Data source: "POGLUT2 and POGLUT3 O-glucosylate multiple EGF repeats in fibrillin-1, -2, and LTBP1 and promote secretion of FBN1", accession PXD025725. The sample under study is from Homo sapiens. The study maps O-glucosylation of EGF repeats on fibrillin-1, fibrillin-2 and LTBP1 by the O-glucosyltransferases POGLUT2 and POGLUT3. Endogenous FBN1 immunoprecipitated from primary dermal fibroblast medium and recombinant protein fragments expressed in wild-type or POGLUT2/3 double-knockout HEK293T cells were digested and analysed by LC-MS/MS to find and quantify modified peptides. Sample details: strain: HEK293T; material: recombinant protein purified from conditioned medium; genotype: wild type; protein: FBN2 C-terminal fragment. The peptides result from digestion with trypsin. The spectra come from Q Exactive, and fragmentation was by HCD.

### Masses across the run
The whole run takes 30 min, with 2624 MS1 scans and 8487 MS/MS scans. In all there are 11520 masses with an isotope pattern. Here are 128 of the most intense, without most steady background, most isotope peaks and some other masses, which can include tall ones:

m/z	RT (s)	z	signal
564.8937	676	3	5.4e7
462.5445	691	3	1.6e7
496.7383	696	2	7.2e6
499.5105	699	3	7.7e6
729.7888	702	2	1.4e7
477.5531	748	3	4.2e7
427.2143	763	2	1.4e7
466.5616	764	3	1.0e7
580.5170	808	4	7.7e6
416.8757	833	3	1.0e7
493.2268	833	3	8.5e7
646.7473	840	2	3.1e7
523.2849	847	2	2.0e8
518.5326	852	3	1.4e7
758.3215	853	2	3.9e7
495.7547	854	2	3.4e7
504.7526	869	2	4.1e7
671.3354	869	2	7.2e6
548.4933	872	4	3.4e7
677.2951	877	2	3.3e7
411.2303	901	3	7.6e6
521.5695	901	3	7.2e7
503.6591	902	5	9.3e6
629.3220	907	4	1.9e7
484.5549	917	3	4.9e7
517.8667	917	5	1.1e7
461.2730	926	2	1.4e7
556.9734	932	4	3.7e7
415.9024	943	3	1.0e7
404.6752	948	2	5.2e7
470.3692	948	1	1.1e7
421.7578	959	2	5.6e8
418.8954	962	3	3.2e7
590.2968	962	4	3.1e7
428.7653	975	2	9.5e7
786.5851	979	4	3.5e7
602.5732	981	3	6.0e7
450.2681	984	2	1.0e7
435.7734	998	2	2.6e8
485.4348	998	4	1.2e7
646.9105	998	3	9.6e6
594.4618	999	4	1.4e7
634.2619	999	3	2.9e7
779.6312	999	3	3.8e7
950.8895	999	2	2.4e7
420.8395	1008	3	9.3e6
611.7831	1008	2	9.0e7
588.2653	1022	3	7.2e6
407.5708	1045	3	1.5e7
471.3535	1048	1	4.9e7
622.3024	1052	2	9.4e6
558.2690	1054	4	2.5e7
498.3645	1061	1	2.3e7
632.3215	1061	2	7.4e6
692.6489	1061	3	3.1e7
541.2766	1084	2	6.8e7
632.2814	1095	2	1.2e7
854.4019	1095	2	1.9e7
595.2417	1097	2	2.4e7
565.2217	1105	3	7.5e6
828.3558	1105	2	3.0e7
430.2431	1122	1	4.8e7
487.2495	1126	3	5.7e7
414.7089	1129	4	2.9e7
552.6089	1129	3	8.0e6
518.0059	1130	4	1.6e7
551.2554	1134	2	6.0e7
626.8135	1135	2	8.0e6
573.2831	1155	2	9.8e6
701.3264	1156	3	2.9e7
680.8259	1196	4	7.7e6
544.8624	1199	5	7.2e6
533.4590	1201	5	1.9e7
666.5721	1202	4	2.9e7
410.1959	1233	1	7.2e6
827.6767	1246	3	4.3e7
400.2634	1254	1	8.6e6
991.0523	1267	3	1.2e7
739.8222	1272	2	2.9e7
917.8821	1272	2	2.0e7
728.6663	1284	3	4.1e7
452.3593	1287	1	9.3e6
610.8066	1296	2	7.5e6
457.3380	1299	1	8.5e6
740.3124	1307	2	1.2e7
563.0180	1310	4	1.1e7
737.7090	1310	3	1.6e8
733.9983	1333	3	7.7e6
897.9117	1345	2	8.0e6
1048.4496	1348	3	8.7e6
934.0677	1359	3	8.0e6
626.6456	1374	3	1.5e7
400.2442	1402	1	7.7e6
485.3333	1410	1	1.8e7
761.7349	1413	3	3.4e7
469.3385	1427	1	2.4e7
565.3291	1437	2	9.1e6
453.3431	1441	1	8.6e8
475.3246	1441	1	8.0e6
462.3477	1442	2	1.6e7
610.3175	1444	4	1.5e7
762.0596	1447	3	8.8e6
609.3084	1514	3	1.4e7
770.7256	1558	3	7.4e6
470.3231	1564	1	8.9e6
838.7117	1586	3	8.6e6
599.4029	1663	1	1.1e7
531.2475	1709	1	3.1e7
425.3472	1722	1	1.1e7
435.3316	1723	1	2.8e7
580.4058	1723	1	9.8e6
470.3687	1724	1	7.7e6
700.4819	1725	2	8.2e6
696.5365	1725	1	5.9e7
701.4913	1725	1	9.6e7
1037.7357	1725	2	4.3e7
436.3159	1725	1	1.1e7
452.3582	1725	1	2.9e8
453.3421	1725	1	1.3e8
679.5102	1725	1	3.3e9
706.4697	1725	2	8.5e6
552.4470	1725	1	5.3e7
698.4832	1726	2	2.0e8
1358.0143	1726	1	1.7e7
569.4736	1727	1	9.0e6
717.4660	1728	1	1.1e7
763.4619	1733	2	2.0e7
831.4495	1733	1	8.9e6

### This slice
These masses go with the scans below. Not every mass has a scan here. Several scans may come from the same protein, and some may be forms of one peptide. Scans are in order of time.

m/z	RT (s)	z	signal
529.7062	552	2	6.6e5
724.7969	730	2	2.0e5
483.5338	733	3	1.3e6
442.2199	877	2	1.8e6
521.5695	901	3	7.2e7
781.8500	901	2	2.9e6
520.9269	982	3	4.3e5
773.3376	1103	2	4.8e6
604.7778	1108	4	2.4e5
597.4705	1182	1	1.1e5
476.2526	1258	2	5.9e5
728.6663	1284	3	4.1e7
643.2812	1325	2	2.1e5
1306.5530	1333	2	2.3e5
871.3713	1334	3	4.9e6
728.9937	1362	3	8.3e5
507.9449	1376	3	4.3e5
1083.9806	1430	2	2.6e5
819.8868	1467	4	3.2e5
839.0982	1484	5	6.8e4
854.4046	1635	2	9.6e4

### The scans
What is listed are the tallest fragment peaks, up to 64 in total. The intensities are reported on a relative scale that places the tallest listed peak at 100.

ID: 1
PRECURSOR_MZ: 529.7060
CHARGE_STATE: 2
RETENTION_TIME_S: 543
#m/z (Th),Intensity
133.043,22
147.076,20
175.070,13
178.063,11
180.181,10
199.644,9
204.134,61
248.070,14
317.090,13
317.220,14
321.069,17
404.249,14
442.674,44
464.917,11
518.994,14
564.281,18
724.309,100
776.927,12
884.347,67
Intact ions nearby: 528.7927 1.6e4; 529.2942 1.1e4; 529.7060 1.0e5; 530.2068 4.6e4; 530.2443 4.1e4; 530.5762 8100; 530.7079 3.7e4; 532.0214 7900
Possible peptides:
1) SSC(+57.02)C(+57.02)C(+57.02)SLGK [99%]
Peak annotations: 204.134 is y2, 317.220 is y3, 404.249 is y4, 564.281 is y5, 724.309 is y6, 884.347 is y7, 442.674 is y7++, 175.070 is b2, 317.090 is b3-H2O, 147.076 is a2, 248.070 is int SC(+57.02), 321.069 is int C(+57.02)C(+57.02), 133.043 is Imm-C(cam)

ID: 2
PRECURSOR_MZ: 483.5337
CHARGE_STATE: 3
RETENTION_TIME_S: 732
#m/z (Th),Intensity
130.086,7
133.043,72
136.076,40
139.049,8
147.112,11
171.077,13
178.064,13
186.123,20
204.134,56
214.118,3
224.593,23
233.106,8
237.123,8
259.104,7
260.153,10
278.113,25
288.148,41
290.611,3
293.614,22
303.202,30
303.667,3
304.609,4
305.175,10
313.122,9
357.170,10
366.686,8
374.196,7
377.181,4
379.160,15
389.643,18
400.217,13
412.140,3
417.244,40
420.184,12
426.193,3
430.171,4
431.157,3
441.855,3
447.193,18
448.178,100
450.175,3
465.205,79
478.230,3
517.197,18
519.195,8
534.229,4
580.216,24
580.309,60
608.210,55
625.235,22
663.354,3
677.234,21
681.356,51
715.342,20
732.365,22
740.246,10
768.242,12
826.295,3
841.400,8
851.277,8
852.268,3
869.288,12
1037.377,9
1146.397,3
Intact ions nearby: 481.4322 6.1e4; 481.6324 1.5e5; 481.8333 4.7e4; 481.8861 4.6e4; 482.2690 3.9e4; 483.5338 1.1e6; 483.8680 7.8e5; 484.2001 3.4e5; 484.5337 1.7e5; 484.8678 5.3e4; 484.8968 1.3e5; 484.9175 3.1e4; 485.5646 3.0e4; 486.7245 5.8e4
Possible peptides:
1) RMC(+57.02)C(+57.02)C(+57.02)TYNVGK [99%]
Peak annotations: 147.112 is y1, 204.134 is y2, 303.202 is y3, 417.244 is y4, 580.309 is y5, 681.356 is y6, 288.148 is b2, 448.178 is b3, 224.593 is b3++, 608.210 is b4, 304.609 is b4++, 768.242 is b5, 869.288 is b6, 1146.397 is b8, 130.086 is y1-NH3, 186.123 is y2-H2O, 400.217 is y4-NH3, 663.354 is y6-H2O, 430.171 is b3-H2O, 431.157 is b3-NH3, 851.277 is b6-H2O, 852.268 is b6-NH3, 260.153 is a2, 420.184 is a3, 580.216 is a4, 740.246 is a5, 214.118 is int NV, 278.113 is int YN, 377.181 is int YNV, 379.160 is int TYN, 478.230 is int TYNV, 133.043 is Imm-C(cam), 136.076 is Imm-Y

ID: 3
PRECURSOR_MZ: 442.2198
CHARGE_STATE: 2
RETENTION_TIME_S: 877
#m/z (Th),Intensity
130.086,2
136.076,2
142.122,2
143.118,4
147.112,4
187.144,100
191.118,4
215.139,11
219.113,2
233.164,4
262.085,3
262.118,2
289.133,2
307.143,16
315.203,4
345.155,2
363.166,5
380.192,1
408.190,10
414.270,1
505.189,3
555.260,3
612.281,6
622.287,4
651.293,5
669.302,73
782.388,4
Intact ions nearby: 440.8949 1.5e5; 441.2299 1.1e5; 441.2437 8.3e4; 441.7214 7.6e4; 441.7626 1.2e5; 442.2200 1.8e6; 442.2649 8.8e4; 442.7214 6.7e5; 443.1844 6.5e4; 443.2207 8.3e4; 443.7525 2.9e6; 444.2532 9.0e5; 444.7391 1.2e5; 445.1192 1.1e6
Possible peptides:
1) TIGGFTC(+57.02)K [50%]
2) TLGGFTC(+57.02)K [50%]
Peak annotations for the leading candidate: 147.112 is y1, 307.143 is y2, 408.190 is y3, 555.260 is y4, 612.281 is y5, 669.302 is y6, 782.388 is y7, 215.139 is b2, 130.086 is y1-NH3, 289.133 is y2-H2O, 651.293 is y6-H2O, 187.144 is a2, 262.085 is int TC(+57.02), 262.118 is int GGF, 363.166 is int GGFT

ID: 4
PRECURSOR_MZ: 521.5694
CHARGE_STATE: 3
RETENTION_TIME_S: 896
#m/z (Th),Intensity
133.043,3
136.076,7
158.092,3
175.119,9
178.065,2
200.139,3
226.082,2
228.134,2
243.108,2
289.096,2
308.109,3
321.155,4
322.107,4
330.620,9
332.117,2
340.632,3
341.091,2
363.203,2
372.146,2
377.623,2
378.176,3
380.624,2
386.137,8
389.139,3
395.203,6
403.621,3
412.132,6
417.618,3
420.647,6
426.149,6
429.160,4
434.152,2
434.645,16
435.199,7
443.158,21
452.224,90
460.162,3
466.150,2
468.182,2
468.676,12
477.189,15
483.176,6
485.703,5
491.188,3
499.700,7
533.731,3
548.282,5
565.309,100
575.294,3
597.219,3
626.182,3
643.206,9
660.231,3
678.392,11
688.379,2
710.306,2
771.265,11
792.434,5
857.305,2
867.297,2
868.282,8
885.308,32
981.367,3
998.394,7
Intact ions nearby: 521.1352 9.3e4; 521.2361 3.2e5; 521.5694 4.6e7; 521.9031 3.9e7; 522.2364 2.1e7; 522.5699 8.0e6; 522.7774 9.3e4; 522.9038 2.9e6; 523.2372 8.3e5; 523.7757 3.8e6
Possible peptides:
1) C(+57.02)QHGC(+57.02)QNIIGGYR [50%]
2) C(+57.02)QHGC(+57.02)QNILGGYR [50%]
Peak annotations for the leading candidate: 175.119 is y1, 395.203 is y3, 452.224 is y4, 565.309 is y5, 678.392 is y6, 792.434 is y7, 289.096 is b2, 483.176 is b4, 643.206 is b5, 322.107 is b5++, 771.265 is b6, 386.137 is b6++, 885.308 is b7, 443.158 is b7++, 998.394 is b8, 499.700 is b8++, 158.092 is y1-NH3, 321.155 is y2-NH3, 378.176 is y3-NH3, 435.199 is y4-NH3, 548.282 is y5-NH3, 466.150 is b4-NH3, 626.182 is b5-NH3, 377.623 is b6-NH3++, 867.297 is b7-H2O, 868.282 is b7-NH3, 434.152 is b7-H2O++, 434.645 is b7-NH3++, 981.367 is b8-NH3, 491.188 is b8-NH3++, 133.043 is a1, 200.139 is int NI-CO, 228.134 is int NI, 243.108 is int QN, 460.162 is int GC(+57.02)QN, 136.076 is Imm-Y

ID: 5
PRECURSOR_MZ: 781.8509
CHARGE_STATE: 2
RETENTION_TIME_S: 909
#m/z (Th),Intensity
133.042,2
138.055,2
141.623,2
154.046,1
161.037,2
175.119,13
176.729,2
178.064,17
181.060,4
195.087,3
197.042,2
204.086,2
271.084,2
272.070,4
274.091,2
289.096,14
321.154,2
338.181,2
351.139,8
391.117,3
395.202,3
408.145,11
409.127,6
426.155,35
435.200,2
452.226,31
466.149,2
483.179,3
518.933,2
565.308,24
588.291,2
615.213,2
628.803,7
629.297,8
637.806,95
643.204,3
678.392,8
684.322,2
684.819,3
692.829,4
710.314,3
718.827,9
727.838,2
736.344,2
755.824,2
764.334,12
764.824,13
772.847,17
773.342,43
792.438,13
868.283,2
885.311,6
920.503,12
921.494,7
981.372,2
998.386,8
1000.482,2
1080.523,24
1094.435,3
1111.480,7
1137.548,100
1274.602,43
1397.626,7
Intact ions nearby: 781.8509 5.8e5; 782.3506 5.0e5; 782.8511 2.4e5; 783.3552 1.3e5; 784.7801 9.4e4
Possible peptides:
1) C(+57.02)QHGC(+57.02)QNIIGGYR [50%]
2) C(+57.02)QHGC(+57.02)QNILGGYR [50%]
Peak annotations for the leading candidate: 175.119 is y1, 338.181 is y2, 395.202 is y3, 452.226 is y4, 565.308 is y5, 678.392 is y6, 792.438 is y7, 920.503 is y8, 1080.523 is y9, 1137.548 is y10, 1274.602 is y11, 637.806 is y11++, 289.096 is b2, 426.155 is b3, 483.179 is b4, 643.204 is b5, 885.311 is b7, 998.386 is b8, 1111.480 is b9, 321.154 is y2-NH3, 435.200 is y4-NH3, 629.297 is y11-NH3++, 271.084 is b2-H2O, 272.070 is b2-NH3, 408.145 is b3-H2O, 409.127 is b3-NH3, 466.149 is b4-NH3, 868.283 is b7-NH3, 981.372 is b8-NH3, 1094.435 is b9-NH3, 133.042 is a1, 615.213 is a5, 772.847 is parent-H2O++, 773.342 is parent-NH3++, 195.087 is int HG

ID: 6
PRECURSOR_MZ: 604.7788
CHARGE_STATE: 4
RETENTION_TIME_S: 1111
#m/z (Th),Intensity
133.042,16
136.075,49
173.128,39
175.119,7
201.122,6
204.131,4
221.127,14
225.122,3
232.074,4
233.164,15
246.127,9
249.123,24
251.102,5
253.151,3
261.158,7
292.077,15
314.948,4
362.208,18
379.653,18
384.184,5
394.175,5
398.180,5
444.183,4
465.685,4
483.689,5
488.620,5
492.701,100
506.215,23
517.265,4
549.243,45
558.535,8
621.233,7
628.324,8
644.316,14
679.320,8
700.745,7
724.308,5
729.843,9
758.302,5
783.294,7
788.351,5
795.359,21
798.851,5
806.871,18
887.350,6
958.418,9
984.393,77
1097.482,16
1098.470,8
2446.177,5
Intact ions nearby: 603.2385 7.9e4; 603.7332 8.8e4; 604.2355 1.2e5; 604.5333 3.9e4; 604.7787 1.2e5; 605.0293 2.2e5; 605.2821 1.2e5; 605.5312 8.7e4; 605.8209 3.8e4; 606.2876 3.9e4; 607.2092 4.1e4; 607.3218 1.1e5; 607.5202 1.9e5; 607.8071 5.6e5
Possible peptides:
1) IQHGQC(+57.02)AYTFILPEHDGNC(+57.02)R [99%]
Peak annotations: 175.119 is y1, 506.215 is y4, 621.233 is y5, 758.302 is y6, 379.653 is y6++, 887.350 is y7, 984.393 is y8, 492.701 is y8++, 1097.482 is y9, 549.243 is y9++, 679.320 is y11++, 729.843 is y12++, 724.308 is b6, 795.359 is b7, 398.180 is b7++, 958.418 is b8, 483.689 is y8-H2O++, 225.122 is b2-NH3, 221.127 is int TF-CO, 232.074 is int C(+57.02)A, 233.164 is int FI-CO, 249.123 is int TF, 261.158 is int FI, 362.208 is int TFI, 133.042 is Imm-C(cam), 136.075 is Imm-Y

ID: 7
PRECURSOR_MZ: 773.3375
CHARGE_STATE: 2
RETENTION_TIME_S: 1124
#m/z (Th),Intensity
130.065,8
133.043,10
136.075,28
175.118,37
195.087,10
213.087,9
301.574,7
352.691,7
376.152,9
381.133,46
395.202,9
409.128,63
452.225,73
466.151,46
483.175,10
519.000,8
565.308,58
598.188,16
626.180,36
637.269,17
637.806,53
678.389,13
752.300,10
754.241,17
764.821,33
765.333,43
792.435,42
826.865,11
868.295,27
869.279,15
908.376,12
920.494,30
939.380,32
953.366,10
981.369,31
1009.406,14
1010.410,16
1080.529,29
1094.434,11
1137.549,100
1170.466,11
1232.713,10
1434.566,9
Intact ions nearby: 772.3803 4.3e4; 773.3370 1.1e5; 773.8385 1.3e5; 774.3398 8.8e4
Possible peptides:
1) C(+57.02)Q(-17.03)HGC(+57.02)QNIIGGYR [45%]
2) C(+57.02)Q(-17.03)HGC(+57.02)QNILGGYR [45%]
Peak annotations for the leading candidate: 175.118 is y1, 395.202 is y3, 452.225 is y4, 565.308 is y5, 678.389 is y6, 792.435 is y7, 920.494 is y8, 1080.529 is y9, 1137.549 is y10, 637.806 is y11++, 409.128 is b3, 466.151 is b4, 626.180 is b5, 754.241 is b6, 868.295 is b7, 981.369 is b8, 1094.434 is b9, 133.043 is a1, 381.133 is a3, 598.188 is a5, 953.366 is a8, 764.821 is parent-NH3++, 195.087 is int HG, 483.175 is int HGC(+57.02)Q, 136.075 is Imm-Y

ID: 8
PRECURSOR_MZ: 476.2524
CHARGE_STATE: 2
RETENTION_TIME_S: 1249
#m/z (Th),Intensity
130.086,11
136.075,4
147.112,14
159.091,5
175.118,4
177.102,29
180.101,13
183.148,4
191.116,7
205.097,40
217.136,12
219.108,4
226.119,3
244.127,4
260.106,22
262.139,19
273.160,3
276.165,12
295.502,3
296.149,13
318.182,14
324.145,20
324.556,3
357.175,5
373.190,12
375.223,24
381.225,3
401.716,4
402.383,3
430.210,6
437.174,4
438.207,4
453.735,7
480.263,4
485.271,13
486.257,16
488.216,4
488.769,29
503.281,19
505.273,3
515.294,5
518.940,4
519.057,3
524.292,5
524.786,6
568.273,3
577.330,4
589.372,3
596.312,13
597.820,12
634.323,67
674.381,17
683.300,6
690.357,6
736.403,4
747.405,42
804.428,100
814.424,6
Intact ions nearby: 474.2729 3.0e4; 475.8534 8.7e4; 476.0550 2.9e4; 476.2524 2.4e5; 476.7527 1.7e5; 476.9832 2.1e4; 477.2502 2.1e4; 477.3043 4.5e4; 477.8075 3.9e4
Possible peptides:
1) FGLMQLDK [99%]
Peak annotations: 147.112 is y1, 262.139 is y2, 375.223 is y3, 503.281 is y4, 634.323 is y5, 747.405 is y6, 804.428 is y7, 205.097 is b2, 318.182 is b3, 690.357 is b6, 130.086 is y1-NH3, 244.127 is y2-H2O, 485.271 is y4-H2O, 486.257 is y4-NH3, 177.102 is a2, 260.106 is int MQ, 357.175 is int QLD, 373.190 is int LMQ, 430.210 is int GLMQ, 488.216 is int MQLD

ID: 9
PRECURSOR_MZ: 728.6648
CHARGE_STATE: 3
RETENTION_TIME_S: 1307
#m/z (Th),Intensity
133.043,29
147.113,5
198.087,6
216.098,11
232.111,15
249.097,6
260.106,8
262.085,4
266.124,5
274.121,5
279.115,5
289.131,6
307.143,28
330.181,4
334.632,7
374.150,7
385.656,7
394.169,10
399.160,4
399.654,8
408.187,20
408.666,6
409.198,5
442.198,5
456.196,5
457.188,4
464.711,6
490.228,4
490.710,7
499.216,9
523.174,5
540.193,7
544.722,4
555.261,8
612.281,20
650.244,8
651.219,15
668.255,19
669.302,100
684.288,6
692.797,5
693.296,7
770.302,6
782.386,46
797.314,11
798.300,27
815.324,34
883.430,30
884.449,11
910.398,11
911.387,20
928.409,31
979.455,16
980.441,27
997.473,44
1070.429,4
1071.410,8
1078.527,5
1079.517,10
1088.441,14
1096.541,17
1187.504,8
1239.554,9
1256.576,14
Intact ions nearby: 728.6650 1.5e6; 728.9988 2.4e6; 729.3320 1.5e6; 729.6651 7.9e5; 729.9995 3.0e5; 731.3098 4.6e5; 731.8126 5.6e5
Possible peptides:
1) QHNC(+57.02)QFLC(+57.02)VNTIGGFTC(+57.02)K [50%]
2) QHNC(+57.02)QFLC(+57.02)VNTLGGFTC(+57.02)K [50%]
Peak annotations for the leading candidate: 147.113 is y1, 307.143 is y2, 408.187 is y3, 555.261 is y4, 612.281 is y5, 669.302 is y6, 782.386 is y7, 883.430 is y8, 997.473 is y9, 1096.541 is y10, 1256.576 is y11, 266.124 is b2, 540.193 is b4, 668.255 is b5, 334.632 is b5++, 815.324 is b6, 928.409 is b7, 464.711 is b7++, 1088.441 is b8, 544.722 is b8++, 1187.504 is b9, 289.131 is y2-H2O, 979.455 is y9-H2O, 980.441 is y9-NH3, 1078.527 is y10-H2O, 1079.517 is y10-NH3, 1239.554 is y11-NH3, 249.097 is b2-NH3, 523.174 is b4-NH3, 262.085 is b4-NH3++, 650.244 is b5-H2O, 797.314 is b6-H2O, 798.300 is b6-NH3, 399.160 is b6-H2O++, 399.654 is b6-NH3++, 910.398 is b7-H2O, 911.387 is b7-NH3, 456.196 is b7-NH3++, 1070.429 is b8-H2O, 1071.410 is b8-NH3, 692.797 is b11-H2O++, 693.296 is b11-NH3++, 198.087 is int NT-H2O, 216.098 is int NT, 232.111 is int C(+57.02)V-CO, 260.106 is int C(+57.02)V, 274.121 is int LC(+57.02), 374.150 is int C(+57.02)VN, 133.043 is Imm-C(cam)

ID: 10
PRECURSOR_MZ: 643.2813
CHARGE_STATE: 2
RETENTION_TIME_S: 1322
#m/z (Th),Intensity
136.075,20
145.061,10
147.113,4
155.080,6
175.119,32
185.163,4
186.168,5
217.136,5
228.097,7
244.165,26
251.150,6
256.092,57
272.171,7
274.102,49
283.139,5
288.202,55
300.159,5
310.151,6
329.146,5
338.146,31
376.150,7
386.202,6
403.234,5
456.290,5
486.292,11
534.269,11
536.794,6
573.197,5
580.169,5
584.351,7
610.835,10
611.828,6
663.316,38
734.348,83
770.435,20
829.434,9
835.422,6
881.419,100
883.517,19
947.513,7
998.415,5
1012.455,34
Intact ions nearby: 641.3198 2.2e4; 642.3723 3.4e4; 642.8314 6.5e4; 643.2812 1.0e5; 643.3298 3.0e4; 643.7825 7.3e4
Possible peptides:
1) GSEMFAEMDLR [99%]
Peak annotations: 175.119 is y1, 288.202 is y2, 403.234 is y3, 534.269 is y4, 663.316 is y5, 734.348 is y6, 881.419 is y7, 1012.455 is y8, 145.061 is b2, 274.102 is b3, 386.202 is y3-NH3, 256.092 is b3-H2O

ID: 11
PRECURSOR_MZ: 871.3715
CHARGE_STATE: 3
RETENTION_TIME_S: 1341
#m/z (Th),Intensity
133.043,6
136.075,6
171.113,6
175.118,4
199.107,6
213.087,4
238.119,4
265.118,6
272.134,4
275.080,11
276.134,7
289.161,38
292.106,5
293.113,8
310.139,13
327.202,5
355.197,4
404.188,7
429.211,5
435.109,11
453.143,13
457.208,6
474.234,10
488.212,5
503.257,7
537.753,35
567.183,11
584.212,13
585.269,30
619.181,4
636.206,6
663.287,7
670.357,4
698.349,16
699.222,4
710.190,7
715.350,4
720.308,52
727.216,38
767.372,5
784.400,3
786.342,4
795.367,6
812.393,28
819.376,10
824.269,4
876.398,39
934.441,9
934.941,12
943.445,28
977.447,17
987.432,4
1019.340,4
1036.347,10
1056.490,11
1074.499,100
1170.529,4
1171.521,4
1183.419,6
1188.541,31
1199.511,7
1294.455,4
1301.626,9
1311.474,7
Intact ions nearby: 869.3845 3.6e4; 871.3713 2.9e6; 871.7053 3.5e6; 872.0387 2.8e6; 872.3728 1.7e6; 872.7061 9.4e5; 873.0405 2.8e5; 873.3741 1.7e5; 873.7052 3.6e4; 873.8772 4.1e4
Possible peptides:
1) YEC(+57.02)NC(+57.02)PPDFQLNPTGVGC(+57.02)VDNR [99%]
Peak annotations: 175.118 is y1, 289.161 is y2, 404.188 is y3, 503.257 is y4, 663.287 is y5, 720.308 is y6, 819.376 is y7, 876.398 is y8, 977.447 is y9, 1074.499 is y10, 537.753 is y10++, 1188.541 is y11, 1301.626 is y12, 715.350 is y13++, 943.445 is y17++, 293.113 is b2, 453.143 is b3, 567.183 is b4, 727.216 is b5, 824.269 is b6, 1036.347 is b8, 1183.419 is b9, 1311.474 is b10, 272.134 is y2-NH3, 1056.490 is y10-H2O, 1170.529 is y11-H2O, 1171.521 is y11-NH3, 934.441 is y17-H2O++, 934.941 is y17-NH3++, 710.190 is b5-NH3, 1294.455 is b10-NH3, 265.118 is a2, 699.222 is a5, 171.113 is int PT-CO, 199.107 is int PT, 213.087 is int PD, 275.080 is int C(+57.02)N, 276.134 is int FQ, 310.139 is int PPD, 355.197 is int PTGV, 435.109 is int C(+57.02)NC(+57.02), 457.208 is int PPDF, 488.212 is int PDFQ, 585.269 is int PPDFQ, 698.349 is int PPDFQL, 133.043 is Imm-C(cam), 136.075 is Imm-Y

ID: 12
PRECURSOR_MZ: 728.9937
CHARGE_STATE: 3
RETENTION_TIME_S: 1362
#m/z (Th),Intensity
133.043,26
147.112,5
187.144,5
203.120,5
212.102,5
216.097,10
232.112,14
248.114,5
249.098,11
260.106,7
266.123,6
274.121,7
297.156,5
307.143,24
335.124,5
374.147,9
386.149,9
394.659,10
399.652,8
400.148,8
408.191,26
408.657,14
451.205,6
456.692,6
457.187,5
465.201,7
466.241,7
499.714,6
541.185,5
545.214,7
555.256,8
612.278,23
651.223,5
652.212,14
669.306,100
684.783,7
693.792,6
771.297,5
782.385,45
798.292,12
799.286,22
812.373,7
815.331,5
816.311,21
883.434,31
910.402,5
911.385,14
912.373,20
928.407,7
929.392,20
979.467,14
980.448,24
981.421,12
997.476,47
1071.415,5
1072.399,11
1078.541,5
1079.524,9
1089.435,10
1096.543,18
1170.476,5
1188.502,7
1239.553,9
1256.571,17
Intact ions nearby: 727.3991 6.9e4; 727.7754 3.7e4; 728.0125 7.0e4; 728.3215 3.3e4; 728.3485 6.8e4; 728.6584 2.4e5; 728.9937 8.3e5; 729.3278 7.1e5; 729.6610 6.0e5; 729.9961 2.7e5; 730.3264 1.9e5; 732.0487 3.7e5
Possible peptides:
1) QHN(+0.98)C(+57.02)QFLC(+57.02)VNTIGGFTC(+57.02)K [50%]
2) QHN(+0.98)C(+57.02)QFLC(+57.02)VNTLGGFTC(+57.02)K [50%]
Peak annotations for the leading candidate: 147.112 is y1, 307.143 is y2, 408.191 is y3, 555.256 is y4, 612.278 is y5, 669.306 is y6, 782.385 is y7, 883.434 is y8, 997.476 is y9, 1096.543 is y10, 1256.571 is y11, 266.123 is b2, 541.185 is b4, 335.124 is b5++, 816.311 is b6, 408.657 is b6++, 929.392 is b7, 465.201 is b7++, 1089.435 is b8, 545.214 is b8++, 1188.502 is b9, 979.467 is y9-H2O, 980.448 is y9-NH3, 1078.541 is y10-H2O, 1079.524 is y10-NH3, 1239.553 is y11-NH3, 248.114 is b2-H2O, 249.098 is b2-NH3, 651.223 is b5-H2O, 652.212 is b5-NH3, 798.292 is b6-H2O, 799.286 is b6-NH3, 399.652 is b6-H2O++, 400.148 is b6-NH3++, 911.385 is b7-H2O, 912.373 is b7-NH3, 456.692 is b7-NH3++, 1071.415 is b8-H2O, 1072.399 is b8-NH3, 1170.476 is b9-H2O, 693.792 is b11-NH3++, 216.097 is int NT, 232.112 is int C(+57.02)V-CO, 260.106 is int C(+57.02)V, 274.121 is int LC(+57.02), 374.147 is int C(+57.02)VN, 133.043 is Imm-C(cam)

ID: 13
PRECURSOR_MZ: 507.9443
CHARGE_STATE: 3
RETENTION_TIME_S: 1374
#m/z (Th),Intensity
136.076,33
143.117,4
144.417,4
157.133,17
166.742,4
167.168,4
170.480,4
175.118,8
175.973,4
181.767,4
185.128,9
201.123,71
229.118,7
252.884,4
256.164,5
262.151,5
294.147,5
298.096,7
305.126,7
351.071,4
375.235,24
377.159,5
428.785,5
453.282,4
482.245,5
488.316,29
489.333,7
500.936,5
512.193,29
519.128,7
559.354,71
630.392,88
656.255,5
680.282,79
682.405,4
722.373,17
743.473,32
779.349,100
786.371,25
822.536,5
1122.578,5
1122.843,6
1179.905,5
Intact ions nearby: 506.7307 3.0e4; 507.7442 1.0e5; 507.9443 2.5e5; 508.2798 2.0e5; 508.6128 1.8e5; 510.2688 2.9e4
Possible peptides:
1) HC(+57.02)VDPAVIAAIISR [99%]
Peak annotations: 175.118 is y1, 262.151 is y2, 375.235 is y3, 488.316 is y4, 559.354 is y5, 630.392 is y6, 743.473 is y7, 298.096 is b2, 512.193 is b4, 305.126 is b5++, 680.282 is b6, 779.349 is b7, 482.245 is b9++, 157.133 is int IA-CO, 185.128 is int IA, 201.123 is int IS, 256.164 is int IAA

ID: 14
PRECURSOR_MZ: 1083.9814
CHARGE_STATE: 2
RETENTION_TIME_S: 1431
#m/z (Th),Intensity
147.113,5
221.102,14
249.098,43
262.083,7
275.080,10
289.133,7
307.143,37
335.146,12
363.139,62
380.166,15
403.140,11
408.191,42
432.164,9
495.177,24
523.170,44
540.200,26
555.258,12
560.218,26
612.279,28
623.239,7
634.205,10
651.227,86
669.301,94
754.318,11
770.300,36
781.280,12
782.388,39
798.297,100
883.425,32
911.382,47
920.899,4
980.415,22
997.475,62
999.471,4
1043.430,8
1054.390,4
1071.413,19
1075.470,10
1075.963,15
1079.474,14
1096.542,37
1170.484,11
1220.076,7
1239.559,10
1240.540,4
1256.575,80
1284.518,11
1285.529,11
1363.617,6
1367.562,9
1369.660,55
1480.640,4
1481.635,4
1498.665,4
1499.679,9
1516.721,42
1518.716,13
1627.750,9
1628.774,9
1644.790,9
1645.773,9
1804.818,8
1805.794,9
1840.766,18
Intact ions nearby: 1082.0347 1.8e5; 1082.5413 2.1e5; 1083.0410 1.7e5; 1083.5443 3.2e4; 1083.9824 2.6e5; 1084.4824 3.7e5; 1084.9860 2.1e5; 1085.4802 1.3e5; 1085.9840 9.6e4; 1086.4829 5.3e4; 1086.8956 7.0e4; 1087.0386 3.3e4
Possible peptides:
1) (-17.03)-QHNC(+57.02)QFLC(+57.02)VNTIGGFTC(+57.02)K [50%]
2) (-17.03)-QHNC(+57.02)QFLC(+57.02)VNTLGGFTC(+57.02)K [50%]
Peak annotations for the leading candidate: 147.113 is y1, 307.143 is y2, 408.191 is y3, 555.258 is y4, 612.279 is y5, 669.301 is y6, 782.388 is y7, 883.425 is y8, 997.475 is y9, 1096.542 is y10, 1256.575 is y11, 1369.660 is y12, 1516.721 is y13, 1644.790 is y14, 1804.818 is y15, 249.098 is b2, 363.139 is b3, 523.170 is b4, 651.227 is b5, 798.297 is b6, 911.382 is b7, 1071.413 is b8, 1170.484 is b9, 1284.518 is b10, 1498.665 is b12, 289.133 is y2-H2O, 1627.750 is y14-NH3, 634.205 is b5-NH3, 1054.390 is b8-NH3, 1367.562 is b11-H2O, 1480.640 is b12-H2O, 1481.635 is b12-NH3, 221.102 is a2, 335.146 is a3, 495.177 is a4, 770.300 is a6, 1075.470 is parent-NH3++, 262.083 is int TC(+57.02), 275.080 is int NC(+57.02), 403.140 is int NC(+57.02)Q, 540.200 is int HNC(+57.02)Q, 1075.963 is parent-NH3++ 13C, 1285.529 is b10 13C

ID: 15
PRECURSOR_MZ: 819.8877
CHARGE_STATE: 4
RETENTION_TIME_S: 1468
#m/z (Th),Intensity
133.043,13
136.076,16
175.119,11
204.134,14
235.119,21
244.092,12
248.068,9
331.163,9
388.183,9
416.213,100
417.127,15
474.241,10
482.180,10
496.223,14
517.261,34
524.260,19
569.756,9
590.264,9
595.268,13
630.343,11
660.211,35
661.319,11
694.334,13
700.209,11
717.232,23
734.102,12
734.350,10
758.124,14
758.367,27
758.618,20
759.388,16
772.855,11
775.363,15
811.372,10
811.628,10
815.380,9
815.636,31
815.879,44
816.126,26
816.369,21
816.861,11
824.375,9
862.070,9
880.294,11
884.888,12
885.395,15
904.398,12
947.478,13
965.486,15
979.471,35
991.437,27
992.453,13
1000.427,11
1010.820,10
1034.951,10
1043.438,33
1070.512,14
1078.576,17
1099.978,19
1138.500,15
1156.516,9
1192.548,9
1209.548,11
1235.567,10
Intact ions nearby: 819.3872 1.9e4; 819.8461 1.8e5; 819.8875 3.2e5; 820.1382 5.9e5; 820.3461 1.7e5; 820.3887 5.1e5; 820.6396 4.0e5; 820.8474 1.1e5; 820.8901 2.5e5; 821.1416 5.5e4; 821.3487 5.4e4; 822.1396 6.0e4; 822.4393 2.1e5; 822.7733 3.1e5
Possible peptides:
1) (+26.02)-RPGTGAERGGLMVSEM(+15.99)ESHPPSQGPGDGERR [10%]
2) (+26.02)-RPGTGAERGGLMVSEMESHPPSQGP(+15.99)GDGERR [10%]
3) (+26.02)-RPGTGAERGGLM(+15.99)VSEMESHPPSQGPGDGERR [10%]
4) (+26.02)-RPGTGAERGGLMVSEMESH(+15.99)PPSQGPGDGERR [5%]
Peak annotations for the leading candidate: 175.119 is y1, 1099.978 is y20++, 1156.516 is y21++, 904.398 is y25+++, 965.486 is b10, 1078.576 is b11, 569.756 is y11-NH3++, 1235.567 is y12-NH3, 947.478 is b10-H2O, 474.241 is b10-H2O++, 815.380 is parent-H2O++++, 815.636 is parent-NH3++++

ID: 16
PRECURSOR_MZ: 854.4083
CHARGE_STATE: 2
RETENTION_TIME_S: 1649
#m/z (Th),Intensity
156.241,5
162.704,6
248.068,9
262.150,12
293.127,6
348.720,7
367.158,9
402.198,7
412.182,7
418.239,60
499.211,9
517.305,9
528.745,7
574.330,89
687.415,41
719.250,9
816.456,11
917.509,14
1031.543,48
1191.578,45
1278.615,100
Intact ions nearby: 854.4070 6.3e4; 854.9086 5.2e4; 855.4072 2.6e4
Possible peptides:
1) GDGSLSC(+57.02)NTEIGVGVSR [90%]
Peak annotations: 262.150 is y2, 418.239 is y4, 517.305 is y5, 574.330 is y6, 687.415 is y7, 816.456 is y8, 917.509 is y9, 1031.543 is y10, 1191.578 is y11, 1278.615 is y12, 412.182 is b5-H2O, 499.211 is b6-H2O, 248.068 is int SC(+57.02)

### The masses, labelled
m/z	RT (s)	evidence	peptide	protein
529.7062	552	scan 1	SSC(+57.02)C(+57.02)C(+57.02)SLGK	FBN2
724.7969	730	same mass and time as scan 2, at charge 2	RMC(+57.02)C(+57.02)C(+57.02)TYNVGK	FBN2
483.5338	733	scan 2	RMC(+57.02)C(+57.02)C(+57.02)TYNVGK	FBN2
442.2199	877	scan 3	TIGGFTC(+57.02)K (I or L uncertain)	FBN1 (or a close relative)
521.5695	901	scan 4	C(+57.02)QHGC(+57.02)QNIIGGYR (I or L uncertain)	FBN1 (or a close relative)
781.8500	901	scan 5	C(+57.02)QHGC(+57.02)QNIIGGYR (I or L uncertain)	FBN1 (or a close relative)
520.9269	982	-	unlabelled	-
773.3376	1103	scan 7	C(+57.02)Q(-17.03)HGC(+57.02)QNIIGGYR (I or L uncertain)	FBN1 (or a close relative)
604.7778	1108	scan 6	IQHGQC(+57.02)AYTFILPEHDGNC(+57.02)R	ANGPT1
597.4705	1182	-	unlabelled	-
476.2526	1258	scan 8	FGLMQLDK	LYG2
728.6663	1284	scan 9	QHNC(+57.02)QFLC(+57.02)VNTIGGFTC(+57.02)K (I or L uncertain)	FBN1 (or a close relative)
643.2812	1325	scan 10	GSEMFAEMDLR	LYG2
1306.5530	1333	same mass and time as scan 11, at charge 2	YEC(+57.02)NC(+57.02)PPDFQLNPTGVGC(+57.02)VDNR	FBN2
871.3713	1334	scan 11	YEC(+57.02)NC(+57.02)PPDFQLNPTGVGC(+57.02)VDNR	FBN2
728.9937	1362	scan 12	QHN(+0.98)C(+57.02)QFLC(+57.02)VNTIGGFTC(+57.02)K (I or L uncertain)	FBN1 (or a close relative)
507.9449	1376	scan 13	HC(+57.02)VDPAVIAAIISR	LYG2
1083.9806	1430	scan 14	(-17.03)-QHNC(+57.02)QFLC(+57.02)VNTIGGFTC(+57.02)K (I or L uncertain)	FBN1 (or a close relative)
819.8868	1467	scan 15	(+26.02)-RPGTGAERGGLMVSEM(+15.99)ESHPPSQGPGDGERR (only a guess)	PRPF40A, if the peptide is right
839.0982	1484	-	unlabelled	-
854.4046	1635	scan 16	GDGSLSC(+57.02)NTEIGVGVSR	FBN2

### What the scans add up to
- Scans 1, 2, 11 and 16: 4 peptides of Fibrillin-2 (FBN2, P35556). These scans cover residues 1554-1575, 1587-1612 and 1760-1770 of its 2912 residues.
- Scans 3, 4, 5, 7, 9, 12 and 14: 3 peptides of Fibrillin-1 (FBN1, P35555). These scans cover residues 2493-2510 and 2577-2589 of its 2871 residues. Each could also come from a close relative.
- Scans 8, 10 and 13: 3 peptides of Lysozyme g-like protein 2 (LYG2, Q86SG7). These scans cover residues 65-75, 91-104 and 123-130 of its 212 residues.